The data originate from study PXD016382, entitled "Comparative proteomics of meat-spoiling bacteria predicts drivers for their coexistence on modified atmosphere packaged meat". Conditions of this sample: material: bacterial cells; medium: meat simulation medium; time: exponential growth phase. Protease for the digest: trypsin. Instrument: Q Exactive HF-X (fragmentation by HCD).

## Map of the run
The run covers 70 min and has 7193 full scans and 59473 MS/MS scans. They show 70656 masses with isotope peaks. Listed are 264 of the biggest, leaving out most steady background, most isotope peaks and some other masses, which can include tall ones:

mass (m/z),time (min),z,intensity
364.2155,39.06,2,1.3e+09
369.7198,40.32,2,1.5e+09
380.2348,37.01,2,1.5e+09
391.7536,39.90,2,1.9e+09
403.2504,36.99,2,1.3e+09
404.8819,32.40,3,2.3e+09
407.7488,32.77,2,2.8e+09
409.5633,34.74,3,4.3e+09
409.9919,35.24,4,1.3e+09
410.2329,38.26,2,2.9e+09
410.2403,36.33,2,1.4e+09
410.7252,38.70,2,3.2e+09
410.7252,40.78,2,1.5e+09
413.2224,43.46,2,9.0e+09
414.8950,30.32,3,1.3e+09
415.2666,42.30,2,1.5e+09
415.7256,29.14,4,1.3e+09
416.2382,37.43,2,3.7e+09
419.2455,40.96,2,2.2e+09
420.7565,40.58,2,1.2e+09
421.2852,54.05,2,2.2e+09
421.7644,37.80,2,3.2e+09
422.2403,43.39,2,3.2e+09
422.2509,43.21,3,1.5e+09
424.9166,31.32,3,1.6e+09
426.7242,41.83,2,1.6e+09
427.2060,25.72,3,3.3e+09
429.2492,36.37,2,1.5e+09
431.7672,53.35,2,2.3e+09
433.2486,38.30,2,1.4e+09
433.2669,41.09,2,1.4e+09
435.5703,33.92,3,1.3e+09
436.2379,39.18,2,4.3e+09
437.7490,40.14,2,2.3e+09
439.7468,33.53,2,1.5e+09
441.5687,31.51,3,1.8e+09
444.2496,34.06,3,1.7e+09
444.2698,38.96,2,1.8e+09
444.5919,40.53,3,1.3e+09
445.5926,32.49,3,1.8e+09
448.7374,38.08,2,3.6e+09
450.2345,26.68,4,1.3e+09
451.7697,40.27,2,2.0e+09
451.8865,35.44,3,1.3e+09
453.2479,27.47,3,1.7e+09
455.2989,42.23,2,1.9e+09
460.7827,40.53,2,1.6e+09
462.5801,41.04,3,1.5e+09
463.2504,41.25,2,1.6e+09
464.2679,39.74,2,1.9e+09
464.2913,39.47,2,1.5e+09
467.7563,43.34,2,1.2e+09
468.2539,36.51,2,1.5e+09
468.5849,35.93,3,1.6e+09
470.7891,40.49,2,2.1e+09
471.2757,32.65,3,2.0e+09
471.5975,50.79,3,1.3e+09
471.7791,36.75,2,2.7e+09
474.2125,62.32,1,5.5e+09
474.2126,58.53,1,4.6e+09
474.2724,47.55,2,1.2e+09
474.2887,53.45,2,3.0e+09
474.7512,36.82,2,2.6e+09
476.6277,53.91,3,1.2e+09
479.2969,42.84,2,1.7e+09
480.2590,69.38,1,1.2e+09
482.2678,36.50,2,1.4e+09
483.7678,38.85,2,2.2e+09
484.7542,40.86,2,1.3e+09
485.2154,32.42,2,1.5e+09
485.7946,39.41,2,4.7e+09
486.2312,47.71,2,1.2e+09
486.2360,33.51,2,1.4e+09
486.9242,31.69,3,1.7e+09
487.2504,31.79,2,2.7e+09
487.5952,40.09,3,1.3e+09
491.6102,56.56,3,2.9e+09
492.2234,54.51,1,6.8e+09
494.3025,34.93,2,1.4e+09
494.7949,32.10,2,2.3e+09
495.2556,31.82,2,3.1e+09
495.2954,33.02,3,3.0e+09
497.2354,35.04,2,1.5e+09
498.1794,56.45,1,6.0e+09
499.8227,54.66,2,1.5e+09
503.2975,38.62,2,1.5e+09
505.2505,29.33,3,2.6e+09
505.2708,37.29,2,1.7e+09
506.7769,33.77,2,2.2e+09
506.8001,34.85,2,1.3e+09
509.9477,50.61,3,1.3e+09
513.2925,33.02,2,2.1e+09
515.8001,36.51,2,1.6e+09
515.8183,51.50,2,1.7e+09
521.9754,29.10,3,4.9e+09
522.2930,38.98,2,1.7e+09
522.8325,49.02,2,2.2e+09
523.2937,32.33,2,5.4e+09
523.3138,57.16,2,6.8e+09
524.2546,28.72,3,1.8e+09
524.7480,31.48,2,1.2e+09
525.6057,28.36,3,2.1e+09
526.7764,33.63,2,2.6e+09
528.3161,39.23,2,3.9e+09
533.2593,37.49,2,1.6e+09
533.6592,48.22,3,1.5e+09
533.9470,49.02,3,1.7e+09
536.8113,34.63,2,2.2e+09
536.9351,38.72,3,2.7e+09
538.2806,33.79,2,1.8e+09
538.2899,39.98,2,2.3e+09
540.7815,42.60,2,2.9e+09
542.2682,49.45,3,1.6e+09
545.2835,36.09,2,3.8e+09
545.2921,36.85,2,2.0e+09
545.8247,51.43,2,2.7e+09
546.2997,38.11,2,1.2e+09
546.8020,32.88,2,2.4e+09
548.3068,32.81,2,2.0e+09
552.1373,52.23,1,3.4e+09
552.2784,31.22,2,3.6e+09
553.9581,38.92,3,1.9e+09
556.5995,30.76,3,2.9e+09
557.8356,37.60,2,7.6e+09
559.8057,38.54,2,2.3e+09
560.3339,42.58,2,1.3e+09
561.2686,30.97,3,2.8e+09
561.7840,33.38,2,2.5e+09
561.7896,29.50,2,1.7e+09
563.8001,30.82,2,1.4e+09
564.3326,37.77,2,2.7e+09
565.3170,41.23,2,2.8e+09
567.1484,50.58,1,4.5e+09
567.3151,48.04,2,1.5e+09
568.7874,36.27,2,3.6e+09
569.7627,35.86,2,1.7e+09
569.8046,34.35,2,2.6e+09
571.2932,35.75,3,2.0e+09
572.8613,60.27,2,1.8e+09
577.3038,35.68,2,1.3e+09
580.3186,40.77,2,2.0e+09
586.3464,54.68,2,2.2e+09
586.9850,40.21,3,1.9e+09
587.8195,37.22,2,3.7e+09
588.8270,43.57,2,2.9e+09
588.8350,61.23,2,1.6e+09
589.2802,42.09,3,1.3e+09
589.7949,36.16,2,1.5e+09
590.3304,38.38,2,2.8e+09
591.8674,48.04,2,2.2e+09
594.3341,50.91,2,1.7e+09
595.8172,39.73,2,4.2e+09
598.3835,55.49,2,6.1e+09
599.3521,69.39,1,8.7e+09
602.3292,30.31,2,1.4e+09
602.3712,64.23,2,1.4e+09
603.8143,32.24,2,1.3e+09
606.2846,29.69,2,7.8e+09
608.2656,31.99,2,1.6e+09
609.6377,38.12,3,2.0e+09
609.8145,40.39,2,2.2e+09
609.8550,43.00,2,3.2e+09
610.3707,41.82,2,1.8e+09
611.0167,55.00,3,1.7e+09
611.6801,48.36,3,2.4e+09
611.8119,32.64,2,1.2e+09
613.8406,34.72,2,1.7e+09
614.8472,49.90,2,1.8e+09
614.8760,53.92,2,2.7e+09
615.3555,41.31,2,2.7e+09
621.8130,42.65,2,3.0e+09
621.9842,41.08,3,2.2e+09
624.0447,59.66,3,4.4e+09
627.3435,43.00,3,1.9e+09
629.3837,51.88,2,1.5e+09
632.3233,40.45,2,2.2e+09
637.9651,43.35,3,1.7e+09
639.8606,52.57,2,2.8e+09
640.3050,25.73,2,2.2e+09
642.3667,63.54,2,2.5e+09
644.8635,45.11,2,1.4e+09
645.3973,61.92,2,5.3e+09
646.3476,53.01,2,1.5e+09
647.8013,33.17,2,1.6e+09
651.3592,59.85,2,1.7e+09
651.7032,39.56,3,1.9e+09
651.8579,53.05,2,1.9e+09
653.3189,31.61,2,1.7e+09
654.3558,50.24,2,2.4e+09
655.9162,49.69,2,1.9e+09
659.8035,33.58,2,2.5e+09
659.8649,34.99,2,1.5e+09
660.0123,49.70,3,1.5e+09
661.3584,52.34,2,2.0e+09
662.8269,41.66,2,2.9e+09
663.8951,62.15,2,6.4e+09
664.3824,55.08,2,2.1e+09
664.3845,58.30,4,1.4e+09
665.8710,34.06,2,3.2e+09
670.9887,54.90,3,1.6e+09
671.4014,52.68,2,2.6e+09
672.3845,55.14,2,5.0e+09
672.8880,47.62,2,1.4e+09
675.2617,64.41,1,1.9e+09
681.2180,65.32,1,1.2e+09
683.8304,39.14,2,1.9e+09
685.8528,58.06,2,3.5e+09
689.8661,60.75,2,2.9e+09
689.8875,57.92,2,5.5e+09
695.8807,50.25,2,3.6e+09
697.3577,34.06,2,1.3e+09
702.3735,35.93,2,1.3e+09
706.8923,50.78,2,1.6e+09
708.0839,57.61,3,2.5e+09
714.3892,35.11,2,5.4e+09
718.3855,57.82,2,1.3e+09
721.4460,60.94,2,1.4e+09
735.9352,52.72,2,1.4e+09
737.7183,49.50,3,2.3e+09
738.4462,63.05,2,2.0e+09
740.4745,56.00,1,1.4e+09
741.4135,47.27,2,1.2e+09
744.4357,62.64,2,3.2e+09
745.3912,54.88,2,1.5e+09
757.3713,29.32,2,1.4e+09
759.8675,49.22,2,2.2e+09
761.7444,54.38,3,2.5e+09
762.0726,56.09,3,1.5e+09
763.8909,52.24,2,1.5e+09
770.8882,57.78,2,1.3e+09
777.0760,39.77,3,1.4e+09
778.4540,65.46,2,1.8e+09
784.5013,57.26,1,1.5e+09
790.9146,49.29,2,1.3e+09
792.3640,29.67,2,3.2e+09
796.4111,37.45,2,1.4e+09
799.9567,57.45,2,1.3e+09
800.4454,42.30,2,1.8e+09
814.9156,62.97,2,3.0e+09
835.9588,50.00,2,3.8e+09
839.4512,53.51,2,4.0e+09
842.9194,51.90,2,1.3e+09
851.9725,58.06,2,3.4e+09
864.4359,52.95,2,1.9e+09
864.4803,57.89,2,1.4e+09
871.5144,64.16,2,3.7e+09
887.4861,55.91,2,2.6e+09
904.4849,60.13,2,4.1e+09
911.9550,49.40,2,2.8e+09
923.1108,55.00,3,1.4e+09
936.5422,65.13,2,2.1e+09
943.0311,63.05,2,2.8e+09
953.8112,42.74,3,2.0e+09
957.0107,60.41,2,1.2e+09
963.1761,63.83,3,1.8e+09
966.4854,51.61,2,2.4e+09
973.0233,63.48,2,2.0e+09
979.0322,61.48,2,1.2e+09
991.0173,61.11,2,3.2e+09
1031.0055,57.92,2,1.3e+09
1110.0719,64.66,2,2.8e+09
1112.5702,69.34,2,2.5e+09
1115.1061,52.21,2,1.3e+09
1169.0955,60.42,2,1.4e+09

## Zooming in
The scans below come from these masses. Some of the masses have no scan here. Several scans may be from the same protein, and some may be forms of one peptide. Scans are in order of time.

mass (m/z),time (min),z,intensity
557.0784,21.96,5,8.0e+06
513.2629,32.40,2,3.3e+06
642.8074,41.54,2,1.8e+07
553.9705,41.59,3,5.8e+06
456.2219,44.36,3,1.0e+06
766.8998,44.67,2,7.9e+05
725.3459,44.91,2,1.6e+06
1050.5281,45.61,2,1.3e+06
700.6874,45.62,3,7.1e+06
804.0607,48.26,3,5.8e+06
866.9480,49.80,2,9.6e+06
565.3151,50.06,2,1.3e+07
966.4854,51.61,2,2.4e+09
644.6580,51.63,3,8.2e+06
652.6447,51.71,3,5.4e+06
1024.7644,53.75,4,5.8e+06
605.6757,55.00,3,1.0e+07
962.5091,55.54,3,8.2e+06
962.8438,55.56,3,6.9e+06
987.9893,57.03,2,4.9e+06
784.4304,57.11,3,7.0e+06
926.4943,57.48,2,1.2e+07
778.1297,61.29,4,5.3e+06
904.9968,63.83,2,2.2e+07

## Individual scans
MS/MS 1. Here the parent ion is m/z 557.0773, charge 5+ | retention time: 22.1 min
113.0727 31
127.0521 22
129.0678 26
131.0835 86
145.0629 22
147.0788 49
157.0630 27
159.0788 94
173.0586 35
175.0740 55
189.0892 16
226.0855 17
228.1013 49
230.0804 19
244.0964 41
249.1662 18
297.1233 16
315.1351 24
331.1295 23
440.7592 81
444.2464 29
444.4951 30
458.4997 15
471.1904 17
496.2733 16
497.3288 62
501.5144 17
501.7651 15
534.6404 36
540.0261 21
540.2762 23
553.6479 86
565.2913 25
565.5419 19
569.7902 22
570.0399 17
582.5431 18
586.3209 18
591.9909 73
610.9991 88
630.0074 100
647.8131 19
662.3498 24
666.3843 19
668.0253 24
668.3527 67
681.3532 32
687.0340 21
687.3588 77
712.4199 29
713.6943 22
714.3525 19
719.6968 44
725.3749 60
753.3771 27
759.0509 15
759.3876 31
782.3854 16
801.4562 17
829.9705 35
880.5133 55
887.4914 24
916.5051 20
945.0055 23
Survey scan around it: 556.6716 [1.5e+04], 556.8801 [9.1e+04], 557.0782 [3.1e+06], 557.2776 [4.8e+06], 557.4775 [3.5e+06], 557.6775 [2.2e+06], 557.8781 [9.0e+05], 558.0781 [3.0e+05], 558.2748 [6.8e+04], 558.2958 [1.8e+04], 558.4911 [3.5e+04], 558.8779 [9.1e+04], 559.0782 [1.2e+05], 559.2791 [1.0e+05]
Ion assignments: no ion series assigned
First choice: unassigned

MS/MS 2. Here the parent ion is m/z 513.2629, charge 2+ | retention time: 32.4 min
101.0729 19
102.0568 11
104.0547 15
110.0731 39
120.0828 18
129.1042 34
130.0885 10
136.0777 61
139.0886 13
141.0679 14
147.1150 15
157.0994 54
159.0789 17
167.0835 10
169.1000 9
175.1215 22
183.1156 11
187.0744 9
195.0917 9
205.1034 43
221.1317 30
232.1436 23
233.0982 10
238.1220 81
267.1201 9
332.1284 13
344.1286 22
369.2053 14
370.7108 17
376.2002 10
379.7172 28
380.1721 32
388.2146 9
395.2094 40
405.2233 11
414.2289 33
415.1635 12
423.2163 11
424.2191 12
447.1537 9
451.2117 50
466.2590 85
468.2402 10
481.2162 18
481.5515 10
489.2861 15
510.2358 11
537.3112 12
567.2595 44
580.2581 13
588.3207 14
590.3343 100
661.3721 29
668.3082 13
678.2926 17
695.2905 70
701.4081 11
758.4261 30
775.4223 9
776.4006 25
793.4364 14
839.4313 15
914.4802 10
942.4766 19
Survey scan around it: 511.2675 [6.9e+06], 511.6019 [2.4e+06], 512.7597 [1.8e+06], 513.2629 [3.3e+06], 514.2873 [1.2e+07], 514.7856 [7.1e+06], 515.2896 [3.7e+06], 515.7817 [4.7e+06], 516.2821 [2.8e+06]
Ion assignments: y1+ at 147.1150; y3+ at 424.2191; y4+ at 537.3112; b2+ at 233.0982; y1-NH3+ at 130.0885; y6-NH3+ at 776.4006; b3-NH3+ at 344.1286; a2+ at 205.1034; immonium M at 104.0547; immonium Y at 136.0777
First choice: TMQQLNYK
Match confidence: almost certain, 98%

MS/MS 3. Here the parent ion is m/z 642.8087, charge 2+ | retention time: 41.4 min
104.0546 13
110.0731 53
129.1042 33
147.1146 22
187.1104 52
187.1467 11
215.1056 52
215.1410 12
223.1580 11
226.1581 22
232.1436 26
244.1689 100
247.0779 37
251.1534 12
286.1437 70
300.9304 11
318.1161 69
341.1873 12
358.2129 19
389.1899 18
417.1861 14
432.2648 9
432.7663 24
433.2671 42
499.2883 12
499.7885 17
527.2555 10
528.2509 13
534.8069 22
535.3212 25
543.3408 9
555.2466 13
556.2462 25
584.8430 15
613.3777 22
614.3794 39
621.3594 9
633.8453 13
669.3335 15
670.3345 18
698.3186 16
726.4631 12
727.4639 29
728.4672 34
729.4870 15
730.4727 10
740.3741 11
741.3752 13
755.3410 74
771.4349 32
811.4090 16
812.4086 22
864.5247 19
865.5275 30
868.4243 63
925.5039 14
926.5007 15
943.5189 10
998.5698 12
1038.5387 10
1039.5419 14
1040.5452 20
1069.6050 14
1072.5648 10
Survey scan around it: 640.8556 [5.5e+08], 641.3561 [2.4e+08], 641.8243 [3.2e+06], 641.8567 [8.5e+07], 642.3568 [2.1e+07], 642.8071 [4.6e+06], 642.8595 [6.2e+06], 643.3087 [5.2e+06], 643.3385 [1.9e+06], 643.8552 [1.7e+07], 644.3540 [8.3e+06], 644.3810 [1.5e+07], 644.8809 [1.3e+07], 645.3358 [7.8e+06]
Ion assignments: y2+ at 232.1436; y6+ at 698.3186; y7+ at 755.3410; y8+ at 868.4243; y10+ at 1038.5387; b2+ at 247.0779; b3+ at 318.1161; b4+ at 417.1861; a4+ at 389.1899; DAV internal at 286.1437; immonium M at 104.0546
First choice: MDAVLGYSTDGR
Match confidence: almost certain, 99%

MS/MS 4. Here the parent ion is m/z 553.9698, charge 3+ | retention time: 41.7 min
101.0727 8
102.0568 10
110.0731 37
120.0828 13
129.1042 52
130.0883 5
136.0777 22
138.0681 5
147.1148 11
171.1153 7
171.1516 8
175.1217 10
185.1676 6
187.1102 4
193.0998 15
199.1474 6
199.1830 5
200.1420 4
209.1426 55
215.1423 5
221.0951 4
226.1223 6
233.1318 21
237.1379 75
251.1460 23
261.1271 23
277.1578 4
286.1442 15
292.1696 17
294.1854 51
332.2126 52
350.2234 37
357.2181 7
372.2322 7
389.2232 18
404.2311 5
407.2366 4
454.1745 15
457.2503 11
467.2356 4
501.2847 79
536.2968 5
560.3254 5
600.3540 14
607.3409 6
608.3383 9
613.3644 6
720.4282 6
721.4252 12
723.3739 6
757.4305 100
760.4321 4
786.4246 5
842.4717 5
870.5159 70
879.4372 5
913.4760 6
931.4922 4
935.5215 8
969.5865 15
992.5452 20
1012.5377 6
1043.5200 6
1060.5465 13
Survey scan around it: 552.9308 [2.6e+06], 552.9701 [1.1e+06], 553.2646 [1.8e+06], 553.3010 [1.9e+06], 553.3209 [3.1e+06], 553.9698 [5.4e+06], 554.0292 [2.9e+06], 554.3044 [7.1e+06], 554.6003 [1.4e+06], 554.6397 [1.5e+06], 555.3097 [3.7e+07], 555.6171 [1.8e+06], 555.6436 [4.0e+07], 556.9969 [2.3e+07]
Ion assignments: y1+ at 175.1217; y3+ at 404.2311; y4+ at 501.2847; y4++ at 251.1460; y5+ at 600.3540; y7+ at 786.4246; b5+ at 613.3644; b6+ at 760.4321; b9+ at 1060.5465; y5-NH3++ at 292.1696; b8-H2O++ at 457.2503; b9-NH3+ at 1043.5200; immonium Q at 101.0727; immonium E at 102.0568; immonium F at 120.0828
First choice: KLLEEFNGEVPQTR
Match confidence: almost certain, 98%

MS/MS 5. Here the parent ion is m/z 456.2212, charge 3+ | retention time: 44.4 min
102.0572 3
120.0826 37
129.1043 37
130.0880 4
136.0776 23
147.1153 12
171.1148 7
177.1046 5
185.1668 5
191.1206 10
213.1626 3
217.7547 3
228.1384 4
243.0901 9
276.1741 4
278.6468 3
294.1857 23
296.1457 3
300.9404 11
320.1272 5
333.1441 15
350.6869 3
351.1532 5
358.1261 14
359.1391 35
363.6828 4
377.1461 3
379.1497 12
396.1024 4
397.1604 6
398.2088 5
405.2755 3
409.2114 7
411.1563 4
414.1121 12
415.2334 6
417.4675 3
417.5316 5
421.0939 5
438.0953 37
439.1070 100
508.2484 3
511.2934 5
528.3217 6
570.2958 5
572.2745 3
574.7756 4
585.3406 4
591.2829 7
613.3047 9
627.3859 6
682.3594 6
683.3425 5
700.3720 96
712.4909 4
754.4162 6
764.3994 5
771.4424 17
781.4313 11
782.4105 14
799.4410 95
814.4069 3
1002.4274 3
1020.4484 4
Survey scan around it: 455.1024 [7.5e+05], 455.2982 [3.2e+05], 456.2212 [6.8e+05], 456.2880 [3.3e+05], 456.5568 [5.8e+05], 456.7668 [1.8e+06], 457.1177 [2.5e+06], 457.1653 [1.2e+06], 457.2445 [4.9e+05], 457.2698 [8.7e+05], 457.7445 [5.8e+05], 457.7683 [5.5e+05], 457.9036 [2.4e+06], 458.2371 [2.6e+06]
Ion assignments: y1+ at 147.1153; y2+ at 294.1857; y3+ at 409.2114; y4++ at 278.6468; y5+ at 613.3047; y8+ at 1020.4484; y9++ at 574.7756; b5+ at 591.2829; b5++ at 296.1457; y1-H2O+ at 129.1043; y1-NH3+ at 130.0880; y2-H2O+ at 276.1741; y8-H2O+ at 1002.4274; a2+ at 191.1206; immonium E at 102.0572; immonium F at 120.0826; immonium Y at 136.0776
First choice: AFKEDYGFDFK
Match confidence: almost certain, 99%

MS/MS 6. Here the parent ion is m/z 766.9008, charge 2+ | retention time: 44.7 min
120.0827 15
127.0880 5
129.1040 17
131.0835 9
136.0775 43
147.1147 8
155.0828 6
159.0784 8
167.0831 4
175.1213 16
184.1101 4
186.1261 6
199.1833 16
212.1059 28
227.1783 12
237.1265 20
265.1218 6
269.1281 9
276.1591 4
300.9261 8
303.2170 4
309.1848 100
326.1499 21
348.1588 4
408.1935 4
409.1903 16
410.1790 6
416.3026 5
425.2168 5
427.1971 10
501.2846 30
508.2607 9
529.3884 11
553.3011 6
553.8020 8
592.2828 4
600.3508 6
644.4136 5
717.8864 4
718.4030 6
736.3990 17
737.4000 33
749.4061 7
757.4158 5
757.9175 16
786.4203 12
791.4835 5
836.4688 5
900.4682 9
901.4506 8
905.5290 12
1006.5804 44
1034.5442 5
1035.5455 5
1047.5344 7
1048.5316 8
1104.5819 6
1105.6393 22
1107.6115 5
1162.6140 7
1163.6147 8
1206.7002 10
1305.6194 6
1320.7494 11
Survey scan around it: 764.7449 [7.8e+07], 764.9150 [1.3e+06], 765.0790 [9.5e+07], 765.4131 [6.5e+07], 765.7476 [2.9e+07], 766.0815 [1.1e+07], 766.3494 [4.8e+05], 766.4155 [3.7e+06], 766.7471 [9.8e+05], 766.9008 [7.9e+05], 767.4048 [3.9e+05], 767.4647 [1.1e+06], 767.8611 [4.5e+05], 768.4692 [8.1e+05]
Ion assignments: y1+ at 175.1213; y4+ at 501.2846; y5+ at 600.3508; y7+ at 786.4203; y8+ at 900.4682; y9+ at 1047.5344; y11+ at 1305.6194; b2+ at 227.1783; a2+ at 199.1833; immonium F at 120.0827; y9+ iso1 at 1048.5316
First choice: LLEEFNGEVPQTR via the M+1 peak
Match confidence: more likely than not, 75%
Also possible: LIEEFNGEVPQTR via the M+1 peak (less likely, 25%)

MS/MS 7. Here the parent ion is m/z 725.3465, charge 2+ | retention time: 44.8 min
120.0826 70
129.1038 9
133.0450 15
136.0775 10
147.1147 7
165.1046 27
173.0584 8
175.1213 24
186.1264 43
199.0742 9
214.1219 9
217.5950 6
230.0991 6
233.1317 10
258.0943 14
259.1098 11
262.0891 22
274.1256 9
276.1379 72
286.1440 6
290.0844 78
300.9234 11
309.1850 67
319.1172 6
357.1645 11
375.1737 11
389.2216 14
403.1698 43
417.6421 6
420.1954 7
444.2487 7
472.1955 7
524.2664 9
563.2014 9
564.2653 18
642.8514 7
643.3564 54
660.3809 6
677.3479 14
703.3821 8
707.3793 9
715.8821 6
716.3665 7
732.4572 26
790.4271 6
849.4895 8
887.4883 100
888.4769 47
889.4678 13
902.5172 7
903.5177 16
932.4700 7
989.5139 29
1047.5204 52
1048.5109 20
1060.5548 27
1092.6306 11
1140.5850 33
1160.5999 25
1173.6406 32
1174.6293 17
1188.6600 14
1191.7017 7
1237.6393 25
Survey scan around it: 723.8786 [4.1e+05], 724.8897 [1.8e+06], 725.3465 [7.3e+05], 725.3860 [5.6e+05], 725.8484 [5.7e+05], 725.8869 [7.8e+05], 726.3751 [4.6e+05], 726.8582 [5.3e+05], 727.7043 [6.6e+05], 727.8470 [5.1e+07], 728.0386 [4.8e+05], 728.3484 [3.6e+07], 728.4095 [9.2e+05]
Ion assignments: y1+ at 175.1213; y4+ at 564.2653; y5+ at 677.3479; y6+ at 790.4271; y7+ at 887.4883; y7++ at 444.2487; y8+ at 1047.5204; y8++ at 524.2664; y9+ at 1160.5999; b2+ at 290.0844; b3+ at 403.1698; b4+ at 563.2014; a1+ at 133.0450; a2+ at 262.0891; a3+ at 375.1737
First choice: C[Carbamidomethyl]EIC[Carbamidomethyl]PLLTQC[Carbamidomethyl]R
Match confidence: almost certain, 99%

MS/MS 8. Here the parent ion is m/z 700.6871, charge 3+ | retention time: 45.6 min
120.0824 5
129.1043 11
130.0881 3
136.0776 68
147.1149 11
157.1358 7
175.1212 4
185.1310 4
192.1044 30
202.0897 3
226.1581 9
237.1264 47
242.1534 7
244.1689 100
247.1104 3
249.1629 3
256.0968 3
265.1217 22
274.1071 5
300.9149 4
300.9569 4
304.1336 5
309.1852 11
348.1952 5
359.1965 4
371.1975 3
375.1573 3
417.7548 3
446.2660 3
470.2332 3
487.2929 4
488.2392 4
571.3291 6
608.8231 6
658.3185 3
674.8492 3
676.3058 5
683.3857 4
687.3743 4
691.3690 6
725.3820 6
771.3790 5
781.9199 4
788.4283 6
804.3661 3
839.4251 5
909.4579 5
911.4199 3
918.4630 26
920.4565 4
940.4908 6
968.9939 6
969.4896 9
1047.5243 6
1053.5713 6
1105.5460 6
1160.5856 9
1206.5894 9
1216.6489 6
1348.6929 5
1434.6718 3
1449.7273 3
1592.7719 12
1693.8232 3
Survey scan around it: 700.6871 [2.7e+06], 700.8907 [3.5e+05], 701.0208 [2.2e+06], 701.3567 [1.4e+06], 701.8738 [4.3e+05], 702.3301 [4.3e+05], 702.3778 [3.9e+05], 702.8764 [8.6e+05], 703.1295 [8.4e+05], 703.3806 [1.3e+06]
Ion assignments: y1+ at 147.1149; y2+ at 244.1689; y3+ at 359.1965; y4+ at 487.2929; y6+ at 687.3743; y7+ at 788.4283; y9+ at 1047.5243; y12+ at 1348.6929; y12++ at 674.8492; y13+ at 1449.7273; y13++ at 725.3820; y14++ at 781.9199; y15++ at 839.4251; y17++ at 918.4630; y18++ at 968.9939; b2+ at 265.1217; y1-H2O+ at 129.1043; y1-NH3+ at 130.0881; y2-H2O+ at 226.1581; y17-H2O++ at 909.4579; b2-H2O+ at 247.1104; b3-H2O+ at 304.1336; a2+ at 237.1264; LQ internal at 242.1534; GTD-H2O internal at 256.0968; GTD internal at 274.1071; TGTD internal at 375.1573; EKDP internal at 470.2332; immonium Y at 136.0776; y18++ iso1 at 969.4896
First choice: YTGTDLTSTLQMTAEKDPK
Match confidence: almost certain, 99%

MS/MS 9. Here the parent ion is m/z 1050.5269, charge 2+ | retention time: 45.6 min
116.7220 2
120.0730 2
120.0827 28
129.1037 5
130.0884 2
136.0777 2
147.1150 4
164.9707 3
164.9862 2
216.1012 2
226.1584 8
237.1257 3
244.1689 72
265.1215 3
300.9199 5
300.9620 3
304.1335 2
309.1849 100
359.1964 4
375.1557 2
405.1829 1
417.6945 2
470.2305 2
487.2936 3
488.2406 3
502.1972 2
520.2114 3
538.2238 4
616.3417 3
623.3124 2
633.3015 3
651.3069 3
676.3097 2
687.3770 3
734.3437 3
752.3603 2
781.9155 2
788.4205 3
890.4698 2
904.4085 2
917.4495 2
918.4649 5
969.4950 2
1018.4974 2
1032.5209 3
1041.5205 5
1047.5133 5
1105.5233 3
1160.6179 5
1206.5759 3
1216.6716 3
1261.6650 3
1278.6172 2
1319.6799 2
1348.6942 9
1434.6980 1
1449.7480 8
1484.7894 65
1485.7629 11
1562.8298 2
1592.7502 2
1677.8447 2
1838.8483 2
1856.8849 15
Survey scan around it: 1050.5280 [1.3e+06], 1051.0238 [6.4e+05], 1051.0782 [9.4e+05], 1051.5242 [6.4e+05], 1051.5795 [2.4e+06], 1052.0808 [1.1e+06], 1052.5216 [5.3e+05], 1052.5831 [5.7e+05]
Same neutral mass as scan 8, at another charge and at about the same time. Shared peaks include scan 8's y4+, y6+, y7+, y9+, y12+, y13+, y14++ and y17++.
Ion assignments: y1+ at 147.1150; y2+ at 244.1689; y3+ at 359.1964; y4+ at 487.2936; y5+ at 616.3417; y6+ at 687.3770; y7+ at 788.4205; y9+ at 1047.5133; y10+ at 1160.6179; y11+ at 1261.6650; y12+ at 1348.6942; y13+ at 1449.7480; y14+ at 1562.8298; y14++ at 781.9155; y15+ at 1677.8447; y17++ at 918.4649; b2+ at 265.1215; b5+ at 538.2238; b6+ at 651.3069; b7+ at 752.3603; b17+ at 1856.8849; y1-H2O+ at 129.1037; y1-NH3+ at 130.0884; y2-H2O+ at 226.1584; b3-H2O+ at 304.1335; b4-H2O+ at 405.1829; b5-H2O+ at 520.2114; b6-H2O+ at 633.3015; b7-H2O+ at 734.3437; b17-H2O+ at 1838.8483; a2+ at 237.1257; a6+ at 623.3124; prec-H2O++ at 1041.5205; TGTD internal at 375.1557; EKDP internal at 470.2305; immonium Y at 136.0777
First choice: YTGTDLTSTLQMTAEKDPK
Match confidence: almost certain, 99%

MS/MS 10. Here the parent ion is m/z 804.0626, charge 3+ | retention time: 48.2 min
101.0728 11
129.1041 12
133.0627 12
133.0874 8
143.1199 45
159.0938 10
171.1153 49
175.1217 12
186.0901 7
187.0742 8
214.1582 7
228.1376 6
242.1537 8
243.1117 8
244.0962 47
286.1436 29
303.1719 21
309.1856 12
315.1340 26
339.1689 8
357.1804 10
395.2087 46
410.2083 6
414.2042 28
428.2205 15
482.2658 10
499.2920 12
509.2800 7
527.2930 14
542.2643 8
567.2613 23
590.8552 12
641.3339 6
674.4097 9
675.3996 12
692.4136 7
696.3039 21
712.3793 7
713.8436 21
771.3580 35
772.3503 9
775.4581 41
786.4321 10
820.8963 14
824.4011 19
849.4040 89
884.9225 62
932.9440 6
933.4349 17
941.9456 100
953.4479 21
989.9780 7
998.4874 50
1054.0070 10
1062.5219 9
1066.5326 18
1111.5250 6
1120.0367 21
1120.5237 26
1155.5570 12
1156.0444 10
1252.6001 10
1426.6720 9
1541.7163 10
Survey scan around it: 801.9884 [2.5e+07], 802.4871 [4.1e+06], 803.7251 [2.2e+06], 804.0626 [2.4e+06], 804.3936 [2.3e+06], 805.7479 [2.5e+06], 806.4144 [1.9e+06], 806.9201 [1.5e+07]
Ion assignments: y1+ at 175.1217; y3+ at 395.2087; y5+ at 567.2613; y6+ at 696.3039; y7+ at 824.4011; y8+ at 953.4479; y9+ at 1066.5326; y12+ at 1426.6720; y12++ at 713.8436; y13+ at 1541.7163; y13++ at 771.3580; y14++ at 820.8963; y15++ at 849.4040; y16++ at 884.9225; y17++ at 941.9456; y18++ at 998.4874; y19++ at 1062.5219; y20++ at 1120.0367; y21++ at 1155.5570; b2+ at 171.1153; b3+ at 286.1436; b4+ at 414.2042; b5+ at 527.2930; b6+ at 641.3339; b7+ at 712.3793; y17-H2O++ at 932.9440; y17-NH3++ at 933.4349; y18-NH3++ at 989.9780; y19-NH3++ at 1054.0070; y20-NH3++ at 1111.5250; b5-H2O+ at 509.2800; a2+ at 143.1199; a5+ at 499.2920; NA internal at 186.0901; AD internal at 187.0742; QL-CO internal at 214.1582; LN internal at 228.1376; QL internal at 242.1537; NAG internal at 243.1117; DQ internal at 244.0962; ADQ internal at 315.1340; DQL internal at 357.1804; ADQL internal at 428.2205; immonium Q at 101.0728; immonium W at 159.0938
First choice: VADQLNAGVDSSWLEKEGDGYR via the M+1 peak
Match confidence: almost certain, 99%

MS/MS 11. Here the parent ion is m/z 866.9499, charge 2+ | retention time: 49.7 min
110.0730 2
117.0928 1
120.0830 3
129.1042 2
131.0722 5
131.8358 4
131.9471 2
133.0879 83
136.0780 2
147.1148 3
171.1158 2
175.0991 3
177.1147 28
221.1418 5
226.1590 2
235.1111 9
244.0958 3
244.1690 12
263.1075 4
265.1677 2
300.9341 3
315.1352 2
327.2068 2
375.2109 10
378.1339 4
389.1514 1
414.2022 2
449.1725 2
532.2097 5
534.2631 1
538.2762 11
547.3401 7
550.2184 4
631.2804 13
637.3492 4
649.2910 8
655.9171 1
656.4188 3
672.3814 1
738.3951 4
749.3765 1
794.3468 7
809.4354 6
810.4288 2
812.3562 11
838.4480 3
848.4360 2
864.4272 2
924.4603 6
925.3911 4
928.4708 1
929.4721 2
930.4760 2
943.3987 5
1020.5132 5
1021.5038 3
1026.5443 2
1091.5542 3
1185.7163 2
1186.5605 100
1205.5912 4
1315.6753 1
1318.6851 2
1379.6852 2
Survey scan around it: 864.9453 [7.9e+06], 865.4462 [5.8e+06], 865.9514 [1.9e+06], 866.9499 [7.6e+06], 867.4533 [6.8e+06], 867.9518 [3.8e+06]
Ion assignments: y1+ at 147.1148; y7+ at 864.4272; y9+ at 1020.5132; y10+ at 1091.5542; y11+ at 1205.5912; y12+ at 1318.6851; b2+ at 171.1158; b4+ at 414.2022; y1-H2O+ at 129.1042
First choice: VADQLNAGVDSSWLEK via the M+1 peak
Match confidence: highly likely, 90%

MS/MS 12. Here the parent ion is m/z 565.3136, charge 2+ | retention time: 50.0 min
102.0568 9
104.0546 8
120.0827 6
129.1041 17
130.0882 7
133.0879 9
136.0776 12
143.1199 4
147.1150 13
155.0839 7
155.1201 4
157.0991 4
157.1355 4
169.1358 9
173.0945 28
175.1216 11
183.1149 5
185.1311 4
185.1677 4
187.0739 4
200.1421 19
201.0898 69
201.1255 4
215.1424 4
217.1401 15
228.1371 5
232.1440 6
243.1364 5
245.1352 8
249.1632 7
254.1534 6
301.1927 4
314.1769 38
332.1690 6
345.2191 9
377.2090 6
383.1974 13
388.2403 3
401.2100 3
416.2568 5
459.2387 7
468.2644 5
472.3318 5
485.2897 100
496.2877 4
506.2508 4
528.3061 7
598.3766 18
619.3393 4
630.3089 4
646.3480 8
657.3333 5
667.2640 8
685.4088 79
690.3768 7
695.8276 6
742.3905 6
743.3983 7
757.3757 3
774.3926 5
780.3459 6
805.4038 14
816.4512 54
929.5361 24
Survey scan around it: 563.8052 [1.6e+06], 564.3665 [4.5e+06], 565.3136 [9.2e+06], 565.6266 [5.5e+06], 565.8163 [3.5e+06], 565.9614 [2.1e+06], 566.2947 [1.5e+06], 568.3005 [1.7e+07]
Ion assignments: y1+ at 175.1216; y2+ at 232.1440; y4+ at 388.2403; y5+ at 485.2897; y6+ at 598.3766; y7+ at 685.4088; y8+ at 816.4512; y9+ at 929.5361; b2+ at 201.0898; b3+ at 314.1769; b7+ at 742.3905; y5-NH3+ at 468.2644; a2+ at 173.0945; GV-CO internal at 129.1041; PG internal at 155.0839; GV internal at 157.0991; SL-H2O internal at 183.1149; SL internal at 201.1255; EL-CO internal at 215.1424; LM-CO internal at 217.1401; EL internal at 243.1364; LM internal at 245.1352; PGV internal at 254.1534; LMS internal at 332.1690; immonium E at 102.0568; immonium M at 104.0546
First choice: AELMSLPGVGR
Match confidence: almost certain, 99%

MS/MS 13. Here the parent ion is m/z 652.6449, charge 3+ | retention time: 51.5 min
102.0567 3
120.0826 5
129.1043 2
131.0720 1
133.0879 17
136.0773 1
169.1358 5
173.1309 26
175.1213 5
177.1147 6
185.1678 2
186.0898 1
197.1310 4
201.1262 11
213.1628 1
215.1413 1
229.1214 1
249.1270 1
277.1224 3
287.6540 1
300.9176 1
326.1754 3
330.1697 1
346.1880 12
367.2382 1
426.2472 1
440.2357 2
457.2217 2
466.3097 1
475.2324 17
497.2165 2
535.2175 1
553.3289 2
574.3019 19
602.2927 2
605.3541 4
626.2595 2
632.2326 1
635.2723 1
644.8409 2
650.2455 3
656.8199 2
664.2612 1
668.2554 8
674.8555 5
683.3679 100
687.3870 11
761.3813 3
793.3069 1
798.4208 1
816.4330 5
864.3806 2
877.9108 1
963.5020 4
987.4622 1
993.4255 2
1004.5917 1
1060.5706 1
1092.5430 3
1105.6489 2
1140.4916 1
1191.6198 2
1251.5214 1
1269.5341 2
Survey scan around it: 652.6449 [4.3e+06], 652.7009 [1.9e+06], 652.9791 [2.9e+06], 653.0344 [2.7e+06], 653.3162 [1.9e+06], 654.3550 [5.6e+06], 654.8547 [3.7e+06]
Ion assignments: y1+ at 175.1213; y3+ at 346.1880; y4+ at 475.2324; y5+ at 574.3019; y5++ at 287.6540; y6+ at 687.3870; y7+ at 816.4330; y8+ at 963.5020; y9+ at 1092.5430; y10+ at 1191.6198; y11++ at 644.8409; b2+ at 215.1413; b3+ at 330.1697; b6+ at 668.2554; b8+ at 864.3806; b9+ at 993.4255; b10+ at 1140.4916; b11+ at 1269.5341; y4-H2O+ at 457.2217; y7-H2O+ at 798.4208; b2-H2O+ at 197.1310; b6-H2O+ at 650.2455; b11-H2O+ at 1251.5214; PVE internal at 326.1754; PVEFE internal at 602.2927; immonium E at 102.0567; immonium F at 120.0826
First choice: TLDEGQPVEFEIVEGNR + an aluminium ion in place of three protons (+23.958 Da) (site open)
Match confidence: highly likely, 90%

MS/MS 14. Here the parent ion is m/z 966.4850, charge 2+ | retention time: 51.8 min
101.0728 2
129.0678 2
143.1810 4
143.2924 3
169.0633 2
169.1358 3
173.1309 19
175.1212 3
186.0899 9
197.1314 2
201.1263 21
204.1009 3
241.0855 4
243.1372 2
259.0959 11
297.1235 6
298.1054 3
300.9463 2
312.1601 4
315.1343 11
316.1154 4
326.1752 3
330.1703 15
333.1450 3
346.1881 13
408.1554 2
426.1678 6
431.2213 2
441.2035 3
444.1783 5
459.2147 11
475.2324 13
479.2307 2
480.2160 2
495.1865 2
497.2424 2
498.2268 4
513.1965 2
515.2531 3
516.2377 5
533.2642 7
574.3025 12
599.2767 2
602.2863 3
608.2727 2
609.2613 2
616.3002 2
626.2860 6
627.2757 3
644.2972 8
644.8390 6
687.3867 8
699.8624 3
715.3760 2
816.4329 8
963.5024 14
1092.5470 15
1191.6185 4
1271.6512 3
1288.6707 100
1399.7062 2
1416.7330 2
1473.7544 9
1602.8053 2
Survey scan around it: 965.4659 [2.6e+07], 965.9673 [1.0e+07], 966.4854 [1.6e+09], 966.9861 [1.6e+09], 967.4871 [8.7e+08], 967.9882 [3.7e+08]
Against scan 13, the neutral mass is about 23.96 Da lighter. The peaks in common include scan 13's y4+, y5+, y6+, y7+, y8+, y9+, y10+ and y11++. Moved by the same mass: that scan's b6+ to 644.2972.
Ion assignments: y1+ at 175.1212; y3+ at 346.1881; y4+ at 475.2324; y5+ at 574.3025; y6+ at 687.3867; y7+ at 816.4329; y8+ at 963.5024; y9+ at 1092.5470; y10+ at 1191.6185; y11+ at 1288.6707; y11++ at 644.8390; y12+ at 1416.7330; y13+ at 1473.7544; y14+ at 1602.8053; b3+ at 330.1703; b4+ at 459.2147; b5+ at 516.2377; b6+ at 644.2972; y11-NH3+ at 1271.6512; y12-NH3+ at 1399.7062; y12-H2O++ at 699.8624; b2-H2O+ at 197.1314; b3-H2O+ at 312.1601; b4-H2O+ at 441.2035; b5-H2O+ at 498.2268; b6-H2O+ at 626.2860; b6-NH3+ at 627.2757; a4+ at 431.2213; a6+ at 616.3002; GQ internal at 186.0899; EI internal at 243.1372; EGQ-H2O internal at 297.1235; EGQ internal at 315.1343; PVE internal at 326.1752; PVEFE internal at 602.2863; PVEFEI internal at 715.3760; immonium Q at 101.0728
First choice: TLDEGQPVEFEIVEGNR
Match confidence: almost certain, 99%

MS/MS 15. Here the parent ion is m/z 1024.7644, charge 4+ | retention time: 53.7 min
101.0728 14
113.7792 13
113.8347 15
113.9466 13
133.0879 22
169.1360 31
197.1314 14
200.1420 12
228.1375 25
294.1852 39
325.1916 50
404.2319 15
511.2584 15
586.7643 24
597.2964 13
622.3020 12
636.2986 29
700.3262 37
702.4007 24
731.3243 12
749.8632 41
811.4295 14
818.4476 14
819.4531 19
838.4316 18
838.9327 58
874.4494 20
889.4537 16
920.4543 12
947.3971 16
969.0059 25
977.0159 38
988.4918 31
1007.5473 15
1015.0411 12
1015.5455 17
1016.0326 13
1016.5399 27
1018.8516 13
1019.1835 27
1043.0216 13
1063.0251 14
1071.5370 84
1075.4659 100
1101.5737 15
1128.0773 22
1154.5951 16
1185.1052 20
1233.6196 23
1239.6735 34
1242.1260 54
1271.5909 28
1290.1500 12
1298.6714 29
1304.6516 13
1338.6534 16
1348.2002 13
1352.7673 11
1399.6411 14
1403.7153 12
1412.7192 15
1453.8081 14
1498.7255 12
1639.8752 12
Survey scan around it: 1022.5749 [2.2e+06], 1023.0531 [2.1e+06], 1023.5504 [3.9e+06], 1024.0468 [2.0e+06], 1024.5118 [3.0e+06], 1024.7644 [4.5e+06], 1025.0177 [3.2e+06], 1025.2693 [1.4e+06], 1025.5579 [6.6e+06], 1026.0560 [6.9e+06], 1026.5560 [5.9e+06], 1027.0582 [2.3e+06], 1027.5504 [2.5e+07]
Ion assignments: y4+ at 404.2319; y7+ at 702.4007; y9+ at 874.4494; y10+ at 988.4918; y11+ at 1101.5737; y20++ at 1043.0216; y21++ at 1071.5370; y22++ at 1128.0773; y23++ at 1185.1052; y24++ at 1242.1260; y25++ at 1298.6714; y26++ at 1348.2002; y17-H2O++ at 889.4537; y21-NH3++ at 1063.0251; y24-NH3++ at 1233.6196; y25-NH3++ at 1290.1500; y27-NH3++ at 1403.7153; QPV internal at 325.1916; immonium Q at 101.0728
First choice: GM[Oxidation]VEHYTDQPVQVINNLGSTTINHQAMINGDANISAAR
Match confidence: highly likely, 90%

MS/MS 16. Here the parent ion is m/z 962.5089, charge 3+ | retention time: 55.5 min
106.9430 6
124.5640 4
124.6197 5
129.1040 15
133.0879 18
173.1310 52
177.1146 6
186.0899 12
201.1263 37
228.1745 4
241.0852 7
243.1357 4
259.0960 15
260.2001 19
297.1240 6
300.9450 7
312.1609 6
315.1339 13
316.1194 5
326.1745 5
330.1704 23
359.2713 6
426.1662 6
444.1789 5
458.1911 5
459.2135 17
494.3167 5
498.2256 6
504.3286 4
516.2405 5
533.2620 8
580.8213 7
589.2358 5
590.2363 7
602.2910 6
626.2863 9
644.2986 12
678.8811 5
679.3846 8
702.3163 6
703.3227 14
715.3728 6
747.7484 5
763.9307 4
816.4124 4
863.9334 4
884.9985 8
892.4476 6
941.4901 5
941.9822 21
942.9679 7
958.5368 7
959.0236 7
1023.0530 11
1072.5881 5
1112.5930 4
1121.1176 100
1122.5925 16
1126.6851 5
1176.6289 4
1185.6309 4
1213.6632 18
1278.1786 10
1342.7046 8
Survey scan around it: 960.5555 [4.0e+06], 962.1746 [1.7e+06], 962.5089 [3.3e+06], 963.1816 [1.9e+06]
Ion assignments: y2+ at 260.2001; y3+ at 359.2713; y11+ at 1126.6851; y15++ at 763.9307; y17++ at 884.9985; y18++ at 958.5368; y19++ at 1023.0530; y20++ at 1072.5881; y21++ at 1121.1176; y23++ at 1213.6632; y24++ at 1278.1786; b3+ at 330.1704; b4+ at 459.2135; b5+ at 516.2405; b6+ at 644.2986; y21-NH3++ at 1112.5930; y22-NH3++ at 1176.6289; b3-H2O+ at 312.1609; b5-H2O+ at 498.2256; b6-H2O+ at 626.2863; EGQ-H2O internal at 297.1240; EGQ internal at 315.1339; PVE internal at 326.1745; PVEFE internal at 602.2910; PVEFEI internal at 715.3728
First choice: TLDEGQPVEFEIVEGN[Deamidated]RGAQAANVVKL via the M+1 peak
Match confidence: more likely than not, 75%
Also possible: TLDEGQPVEFEIVEGNRGAQAAN[Deamidated]VVKL via the M+1 peak (less likely, 10%)

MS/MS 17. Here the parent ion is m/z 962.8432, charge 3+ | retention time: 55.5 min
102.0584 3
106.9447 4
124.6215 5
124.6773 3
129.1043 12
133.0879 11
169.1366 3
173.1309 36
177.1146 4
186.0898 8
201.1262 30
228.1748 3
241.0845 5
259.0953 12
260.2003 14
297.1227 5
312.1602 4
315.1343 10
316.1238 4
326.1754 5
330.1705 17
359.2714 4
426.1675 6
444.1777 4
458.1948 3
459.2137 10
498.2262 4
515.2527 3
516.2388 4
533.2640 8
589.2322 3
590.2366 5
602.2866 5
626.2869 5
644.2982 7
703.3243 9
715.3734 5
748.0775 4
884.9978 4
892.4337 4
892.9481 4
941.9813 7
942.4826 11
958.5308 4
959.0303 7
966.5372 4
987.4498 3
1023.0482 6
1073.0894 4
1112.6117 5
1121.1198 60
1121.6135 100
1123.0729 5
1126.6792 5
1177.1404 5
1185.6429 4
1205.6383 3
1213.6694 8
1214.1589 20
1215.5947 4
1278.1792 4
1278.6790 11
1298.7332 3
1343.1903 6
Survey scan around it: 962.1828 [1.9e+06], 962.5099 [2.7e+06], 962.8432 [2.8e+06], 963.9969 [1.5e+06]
Ion assignments: y2+ at 260.2003; y3+ at 359.2714; y11+ at 1126.6792; y13+ at 1298.7332; y17++ at 884.9978; y18++ at 958.5308; y19++ at 1023.0482; y21++ at 1121.1198; y23++ at 1213.6694; y24++ at 1278.1792; b3+ at 330.1705; b4+ at 459.2137; b5+ at 516.2388; b6+ at 644.2982; y21-NH3++ at 1112.6117; b3-H2O+ at 312.1602; b5-H2O+ at 498.2262; b6-H2O+ at 626.2869; y18++ iso1 at 959.0303; y21++ iso1 at 1121.6135; y24++ iso1 at 1278.6790
First choice: TLDEGQPVEFEIVEGN[Deamidated]RGAQAANVVKL via the M+2 peak
Match confidence: more likely than not, 75%
Also possible: TLDEGQPVEFEIVEGNRGAQAAN[Deamidated]VVKL via the M+2 peak (less likely, 10%)

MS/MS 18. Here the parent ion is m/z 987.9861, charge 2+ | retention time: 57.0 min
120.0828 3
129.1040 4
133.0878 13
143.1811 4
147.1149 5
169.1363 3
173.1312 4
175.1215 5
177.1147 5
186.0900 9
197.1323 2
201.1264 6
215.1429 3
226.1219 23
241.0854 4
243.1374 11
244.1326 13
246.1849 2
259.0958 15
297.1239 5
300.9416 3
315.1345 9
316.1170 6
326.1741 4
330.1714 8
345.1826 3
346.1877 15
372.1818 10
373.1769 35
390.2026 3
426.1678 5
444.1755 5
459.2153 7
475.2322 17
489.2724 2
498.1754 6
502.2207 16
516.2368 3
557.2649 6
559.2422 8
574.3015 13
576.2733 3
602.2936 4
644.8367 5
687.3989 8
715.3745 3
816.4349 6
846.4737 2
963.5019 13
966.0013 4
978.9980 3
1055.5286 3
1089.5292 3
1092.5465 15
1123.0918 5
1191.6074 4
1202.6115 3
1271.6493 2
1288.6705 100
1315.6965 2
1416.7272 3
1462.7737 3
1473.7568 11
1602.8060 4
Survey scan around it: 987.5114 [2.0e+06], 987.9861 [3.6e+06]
Compared with scan 14, the neutral mass is about 43.00 Da heavier. Shared peaks include scan 14's y8+, y9+, y10+, y11+, y11++, y12+, y13+ and y14+. Shifted by that mass: scan 14's b3+ to 373.1769, b4+ to 502.2207, b5+ to 559.2422.
Ion assignments: y1+ at 175.1215; y3+ at 346.1877; y4+ at 475.2322; y5+ at 574.3015; y7+ at 816.4349; y8+ at 963.5019; y9+ at 1092.5465; y10+ at 1191.6074; y11+ at 1288.6705; y11++ at 644.8367; y12+ at 1416.7272; y13+ at 1473.7568; y14+ at 1602.8060; b3+ at 373.1769; b4+ at 502.2207; b5+ at 559.2422; y11-NH3+ at 1271.6493; a3+ at 345.1826; PV-CO internal at 169.1363; GQ internal at 186.0900; PV internal at 197.1323; EI-CO internal at 215.1429; QP internal at 226.1219; EI internal at 243.1374; EGQ-H2O internal at 297.1239; EGQ internal at 315.1345; PVE internal at 326.1741; PVEFE internal at 602.2936; PVEFEI internal at 715.3745; immonium F at 120.0828
First choice: [Carbamyl]-TLDEGQPVEFEIVEGNR
Match confidence: more likely than not, 80%

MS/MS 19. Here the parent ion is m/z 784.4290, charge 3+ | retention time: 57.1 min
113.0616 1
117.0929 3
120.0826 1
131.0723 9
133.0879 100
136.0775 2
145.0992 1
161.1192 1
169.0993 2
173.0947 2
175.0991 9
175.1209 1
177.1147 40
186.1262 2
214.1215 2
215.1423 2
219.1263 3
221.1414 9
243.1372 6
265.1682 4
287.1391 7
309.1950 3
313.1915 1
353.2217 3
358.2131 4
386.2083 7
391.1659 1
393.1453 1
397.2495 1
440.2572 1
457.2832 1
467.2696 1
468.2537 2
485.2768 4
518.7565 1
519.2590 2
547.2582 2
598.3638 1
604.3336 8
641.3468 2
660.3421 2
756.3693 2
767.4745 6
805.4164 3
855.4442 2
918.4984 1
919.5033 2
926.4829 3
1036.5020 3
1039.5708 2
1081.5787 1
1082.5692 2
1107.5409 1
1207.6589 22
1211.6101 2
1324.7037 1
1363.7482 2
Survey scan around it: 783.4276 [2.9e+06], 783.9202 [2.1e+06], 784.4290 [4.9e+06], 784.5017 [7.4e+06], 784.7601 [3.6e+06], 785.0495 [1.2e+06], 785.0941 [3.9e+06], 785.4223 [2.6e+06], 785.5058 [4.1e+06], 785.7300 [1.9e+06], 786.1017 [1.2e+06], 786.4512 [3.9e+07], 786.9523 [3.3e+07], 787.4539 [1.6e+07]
Ion assignments: y1+ at 175.1209; y5+ at 641.3468; y6+ at 756.3693; y7+ at 855.4442; y8+ at 926.4829; y9+ at 1039.5708; y11+ at 1207.6589; y11++ at 604.3336; y13+ at 1363.7482; b2+ at 173.0947; b3+ at 287.1391; b4+ at 386.2083; b5+ at 485.2768; b6+ at 598.3638; y21-NH3++ at 1081.5787; b5-H2O+ at 467.2696; b5-NH3+ at 468.2537; a2+ at 145.0992; a4+ at 358.2131; a5+ at 457.2832; NVV internal at 313.1915; PAIA internal at 353.2217; GDAF internal at 391.1659; immonium F at 120.0826
First choice: TANVVLGDAFGVPAIAVDTHVER
Match confidence: almost certain, 99%

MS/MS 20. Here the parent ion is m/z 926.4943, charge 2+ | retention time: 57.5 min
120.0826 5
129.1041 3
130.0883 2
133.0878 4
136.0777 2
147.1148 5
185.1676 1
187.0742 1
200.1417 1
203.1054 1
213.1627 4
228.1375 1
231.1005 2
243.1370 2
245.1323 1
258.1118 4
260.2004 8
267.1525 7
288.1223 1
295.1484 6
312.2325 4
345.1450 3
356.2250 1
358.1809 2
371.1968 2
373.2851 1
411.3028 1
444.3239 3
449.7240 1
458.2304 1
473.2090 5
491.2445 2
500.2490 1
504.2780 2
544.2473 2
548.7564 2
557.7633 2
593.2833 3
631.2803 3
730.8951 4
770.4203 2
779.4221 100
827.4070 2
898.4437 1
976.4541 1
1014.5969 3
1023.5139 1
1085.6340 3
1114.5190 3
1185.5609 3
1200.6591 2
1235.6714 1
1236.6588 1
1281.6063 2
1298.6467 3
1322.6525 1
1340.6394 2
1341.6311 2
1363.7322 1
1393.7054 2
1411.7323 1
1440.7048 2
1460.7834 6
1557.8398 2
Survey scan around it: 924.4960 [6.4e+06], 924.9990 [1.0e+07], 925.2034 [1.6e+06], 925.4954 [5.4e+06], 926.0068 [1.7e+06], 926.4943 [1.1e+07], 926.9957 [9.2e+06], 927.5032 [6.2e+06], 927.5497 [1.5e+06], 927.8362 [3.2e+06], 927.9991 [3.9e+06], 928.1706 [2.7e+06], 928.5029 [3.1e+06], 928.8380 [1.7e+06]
Ion assignments: y1+ at 147.1148; y2+ at 260.2004; y3+ at 373.2851; y4+ at 444.3239; y10+ at 1014.5969; y11+ at 1085.6340; y12+ at 1200.6591; y13+ at 1363.7322; y14+ at 1460.7834; y14++ at 730.8951; y15+ at 1557.8398; y15++ at 779.4221; b2+ at 295.1484; y1-H2O+ at 129.1041; y1-NH3+ at 130.0883; y15-H2O++ at 770.4203; a2+ at 267.1525; DA internal at 187.0742; FP internal at 245.1323; ATD internal at 288.1223; PPY internal at 358.1809; PPYD internal at 473.2090; PPYDA internal at 544.2473; PPYDAS internal at 631.2803; immonium F at 120.0826; immonium Y at 136.0777
First choice: FFPPYDASPVATDAILK
Match confidence: almost certain, 99%

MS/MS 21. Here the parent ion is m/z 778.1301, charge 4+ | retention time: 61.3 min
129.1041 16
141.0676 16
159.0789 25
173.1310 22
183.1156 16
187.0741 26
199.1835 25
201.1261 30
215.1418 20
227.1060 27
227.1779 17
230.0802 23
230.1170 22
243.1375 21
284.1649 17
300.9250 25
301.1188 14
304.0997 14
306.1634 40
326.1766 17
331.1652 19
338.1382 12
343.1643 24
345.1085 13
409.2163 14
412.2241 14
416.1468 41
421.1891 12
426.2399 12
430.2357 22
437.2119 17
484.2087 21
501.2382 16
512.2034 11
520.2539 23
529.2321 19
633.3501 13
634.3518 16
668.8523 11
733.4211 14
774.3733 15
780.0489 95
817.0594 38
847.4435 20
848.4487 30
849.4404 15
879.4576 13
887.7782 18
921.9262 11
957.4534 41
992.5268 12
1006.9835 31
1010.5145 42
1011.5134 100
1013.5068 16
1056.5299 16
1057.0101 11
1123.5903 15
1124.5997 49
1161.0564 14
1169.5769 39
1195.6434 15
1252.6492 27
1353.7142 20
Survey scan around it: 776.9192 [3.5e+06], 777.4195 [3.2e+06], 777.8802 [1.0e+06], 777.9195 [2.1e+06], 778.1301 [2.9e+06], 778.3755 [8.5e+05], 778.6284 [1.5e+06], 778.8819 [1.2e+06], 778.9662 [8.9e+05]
Ion assignments: y15++ at 921.9262; y16++ at 957.4534; y17++ at 1006.9835; y18++ at 1056.5299; y20++ at 1169.5769; y20+++ at 780.0489; b2+ at 187.0741; b3+ at 301.1188; b4+ at 416.1468; b5+ at 529.2321; y2-H2O+ at 230.0802; y20-NH3++ at 1161.0564; b5-NH3+ at 512.2034; a2+ at 159.0789; a5+ at 501.2382; PEV internal at 326.1766; NDL internal at 343.1643; DND internal at 345.1085
First choice: ADNDLIEPEVVAQDFLKEHDYFSKGDN via the M+1 peak
Match confidence: highly likely, 90%

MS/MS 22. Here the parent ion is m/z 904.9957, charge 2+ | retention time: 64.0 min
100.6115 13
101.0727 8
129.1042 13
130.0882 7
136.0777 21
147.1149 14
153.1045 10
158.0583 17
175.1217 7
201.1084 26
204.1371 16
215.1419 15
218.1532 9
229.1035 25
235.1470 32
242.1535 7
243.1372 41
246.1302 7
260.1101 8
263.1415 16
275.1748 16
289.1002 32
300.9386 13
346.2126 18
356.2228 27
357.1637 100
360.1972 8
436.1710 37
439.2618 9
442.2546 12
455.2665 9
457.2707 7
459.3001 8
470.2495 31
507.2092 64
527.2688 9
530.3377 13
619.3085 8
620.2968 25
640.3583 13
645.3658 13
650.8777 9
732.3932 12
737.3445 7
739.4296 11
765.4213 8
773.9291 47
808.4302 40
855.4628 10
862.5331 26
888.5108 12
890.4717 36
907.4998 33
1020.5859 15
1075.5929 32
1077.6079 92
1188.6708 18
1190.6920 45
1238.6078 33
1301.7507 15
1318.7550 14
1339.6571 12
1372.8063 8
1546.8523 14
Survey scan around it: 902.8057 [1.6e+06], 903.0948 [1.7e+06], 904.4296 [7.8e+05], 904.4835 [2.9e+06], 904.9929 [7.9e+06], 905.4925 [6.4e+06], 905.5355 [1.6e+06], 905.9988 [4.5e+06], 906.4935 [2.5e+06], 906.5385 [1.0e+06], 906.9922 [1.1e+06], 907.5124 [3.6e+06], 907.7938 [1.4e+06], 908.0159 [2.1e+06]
Ion assignments: y1+ at 147.1149; y2+ at 204.1371; y3+ at 275.1748; y4+ at 346.2126; y5+ at 459.3001; y6+ at 530.3377; y7+ at 645.3658; y8+ at 808.4302; y9+ at 907.4998; y10+ at 1020.5859; y11+ at 1077.6079; y12+ at 1190.6920; y13+ at 1318.7550; y15+ at 1546.8523; y15++ at 773.9291; y16++ at 855.4628; b2+ at 263.1415; b3+ at 360.1972; y1-H2O+ at 129.1042; y1-NH3+ at 130.0882; y9-NH3+ at 890.4717; y13-H2O++ at 650.8777; y15-NH3++ at 765.4213; a2+ at 235.1470; PM-CO internal at 201.1084; PM internal at 229.1035; QI internal at 242.1535; MQ internal at 260.1101; PMQ internal at 357.1637; PMQI internal at 470.2495; PMQIG internal at 527.2688; PMQIGL internal at 640.3583; immonium Q at 101.0727; immonium Y at 136.0777
First choice: VYPMQIGLVYDALAAGK
Match confidence: almost certain, 99%
Probable second peptide in the scan: IELLTPYQINMDMVK [z=2] - b2+ at 243.1372; b3+ at 356.2228; y6+ at 737.3445; y10+ at 1238.6078; y11+ at 1339.6571

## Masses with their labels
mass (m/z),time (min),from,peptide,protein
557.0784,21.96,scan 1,unknown,-
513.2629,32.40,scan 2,TMQQLNYK,Osmoprotectant ABC transporter substrate-binding protein (A0A5F0MSV8)
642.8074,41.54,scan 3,MDAVLGYSTDGR,Osmoprotectant ABC transporter substrate-binding protein (A0A5F0MSV8)
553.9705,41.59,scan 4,KLLEEFNGEVPQTR,nth
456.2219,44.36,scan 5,AFKEDYGFDFK,Osmoprotectant ABC transporter substrate-binding protein (A0A5F0MSV8)
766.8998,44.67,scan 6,LLEEFNGEVPQTR via the M+1 peak (I or L uncertain),nth
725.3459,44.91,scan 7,C[Carbamidomethyl]EIC[Carbamidomethyl]PLLTQC[Carbamidomethyl]R,nth
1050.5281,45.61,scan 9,YTGTDLTSTLQMTAEKDPK,Osmoprotectant ABC transporter substrate-binding protein (A0A5F0MSV8)
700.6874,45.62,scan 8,YTGTDLTSTLQMTAEKDPK,Osmoprotectant ABC transporter substrate-binding protein (A0A5F0MSV8)
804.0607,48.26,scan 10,VADQLNAGVDSSWLEKEGDGYR via the M+1 peak,Osmoprotectant ABC transporter substrate-binding protein (A0A5F0MSV8)
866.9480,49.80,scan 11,VADQLNAGVDSSWLEK via the M+1 peak,Osmoprotectant ABC transporter substrate-binding protein (A0A5F0MSV8)
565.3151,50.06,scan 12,AELMSLPGVGR,nth
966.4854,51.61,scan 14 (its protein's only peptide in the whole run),TLDEGQPVEFEIVEGNR,Cold-shock protein (A0AAW9K8N3) (rests on one peptide)
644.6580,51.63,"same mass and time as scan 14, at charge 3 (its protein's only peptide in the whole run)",TLDEGQPVEFEIVEGNR,Cold-shock protein (A0AAW9K8N3) (rests on one peptide)
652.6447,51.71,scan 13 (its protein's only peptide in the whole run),TLDEGQPVEFEIVEGNR with an aluminium ion in place of three protons (+23.958 Da); the site is not settled,Cold-shock protein (A0AAW9K8N3) (rests on one peptide)
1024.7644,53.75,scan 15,GM[Oxidation]VEHYTDQPVQVINNLGSTTINHQAMINGDANISAAR,Osmoprotectant ABC transporter substrate-binding protein (A0A5F0MSV8)
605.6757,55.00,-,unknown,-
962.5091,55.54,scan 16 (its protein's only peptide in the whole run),TLDEGQPVEFEIVEGN[Deamidated]RGAQAANVVKL via the M+1 peak (uncertain),Cold-shock protein (A0AAW9K8N3) (rests on one peptide)
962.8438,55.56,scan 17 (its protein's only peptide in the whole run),TLDEGQPVEFEIVEGN[Deamidated]RGAQAANVVKL via the M+2 peak (uncertain),Cold-shock protein (A0AAW9K8N3) (rests on one peptide)
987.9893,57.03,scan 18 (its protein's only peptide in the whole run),[Carbamyl]-TLDEGQPVEFEIVEGNR (uncertain),"Cold-shock protein (A0AAW9K8N3), if the peptide is right (rests on one peptide)"
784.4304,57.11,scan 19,TANVVLGDAFGVPAIAVDTHVER,nth
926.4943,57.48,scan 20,FFPPYDASPVATDAILK,Osmoprotectant ABC transporter substrate-binding protein (A0A5F0MSV8)
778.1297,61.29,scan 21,ADNDLIEPEVVAQDFLKEHDYFSKGDN via the M+1 peak,Osmoprotectant ABC transporter substrate-binding protein (A0A5F0MSV8)
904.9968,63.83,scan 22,VYPMQIGLVYDALAAGK,Osmoprotectant ABC transporter substrate-binding protein (A0A5F0MSV8)

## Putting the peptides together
- Scans 2, 3, 5, 8, 9, 10, 11, 15, 20, 21 and 22: 10 peptides of Osmoprotectant ABC transporter substrate-binding protein (CKN69_10930, A0A5F0MSV8). These scans cover residues 53-109, 160-192, 194-222, 237-253 and 273-307 of its 307 residues.
- Scans 4, 6, 7, 12 and 19: 5 peptides of Endonuclease III (nth, A0A2R8A118). These scans cover residues 96-120, 122-144 and 196-206 of its 214 residues.
- Scans 13, 14, 16 and 17: 2 peptides of Cold-shock protein (RAK27_15985, A0AAW9K8N3). These scans cover residues 40-66 of its 66 residues. Scan 18 may belong here too.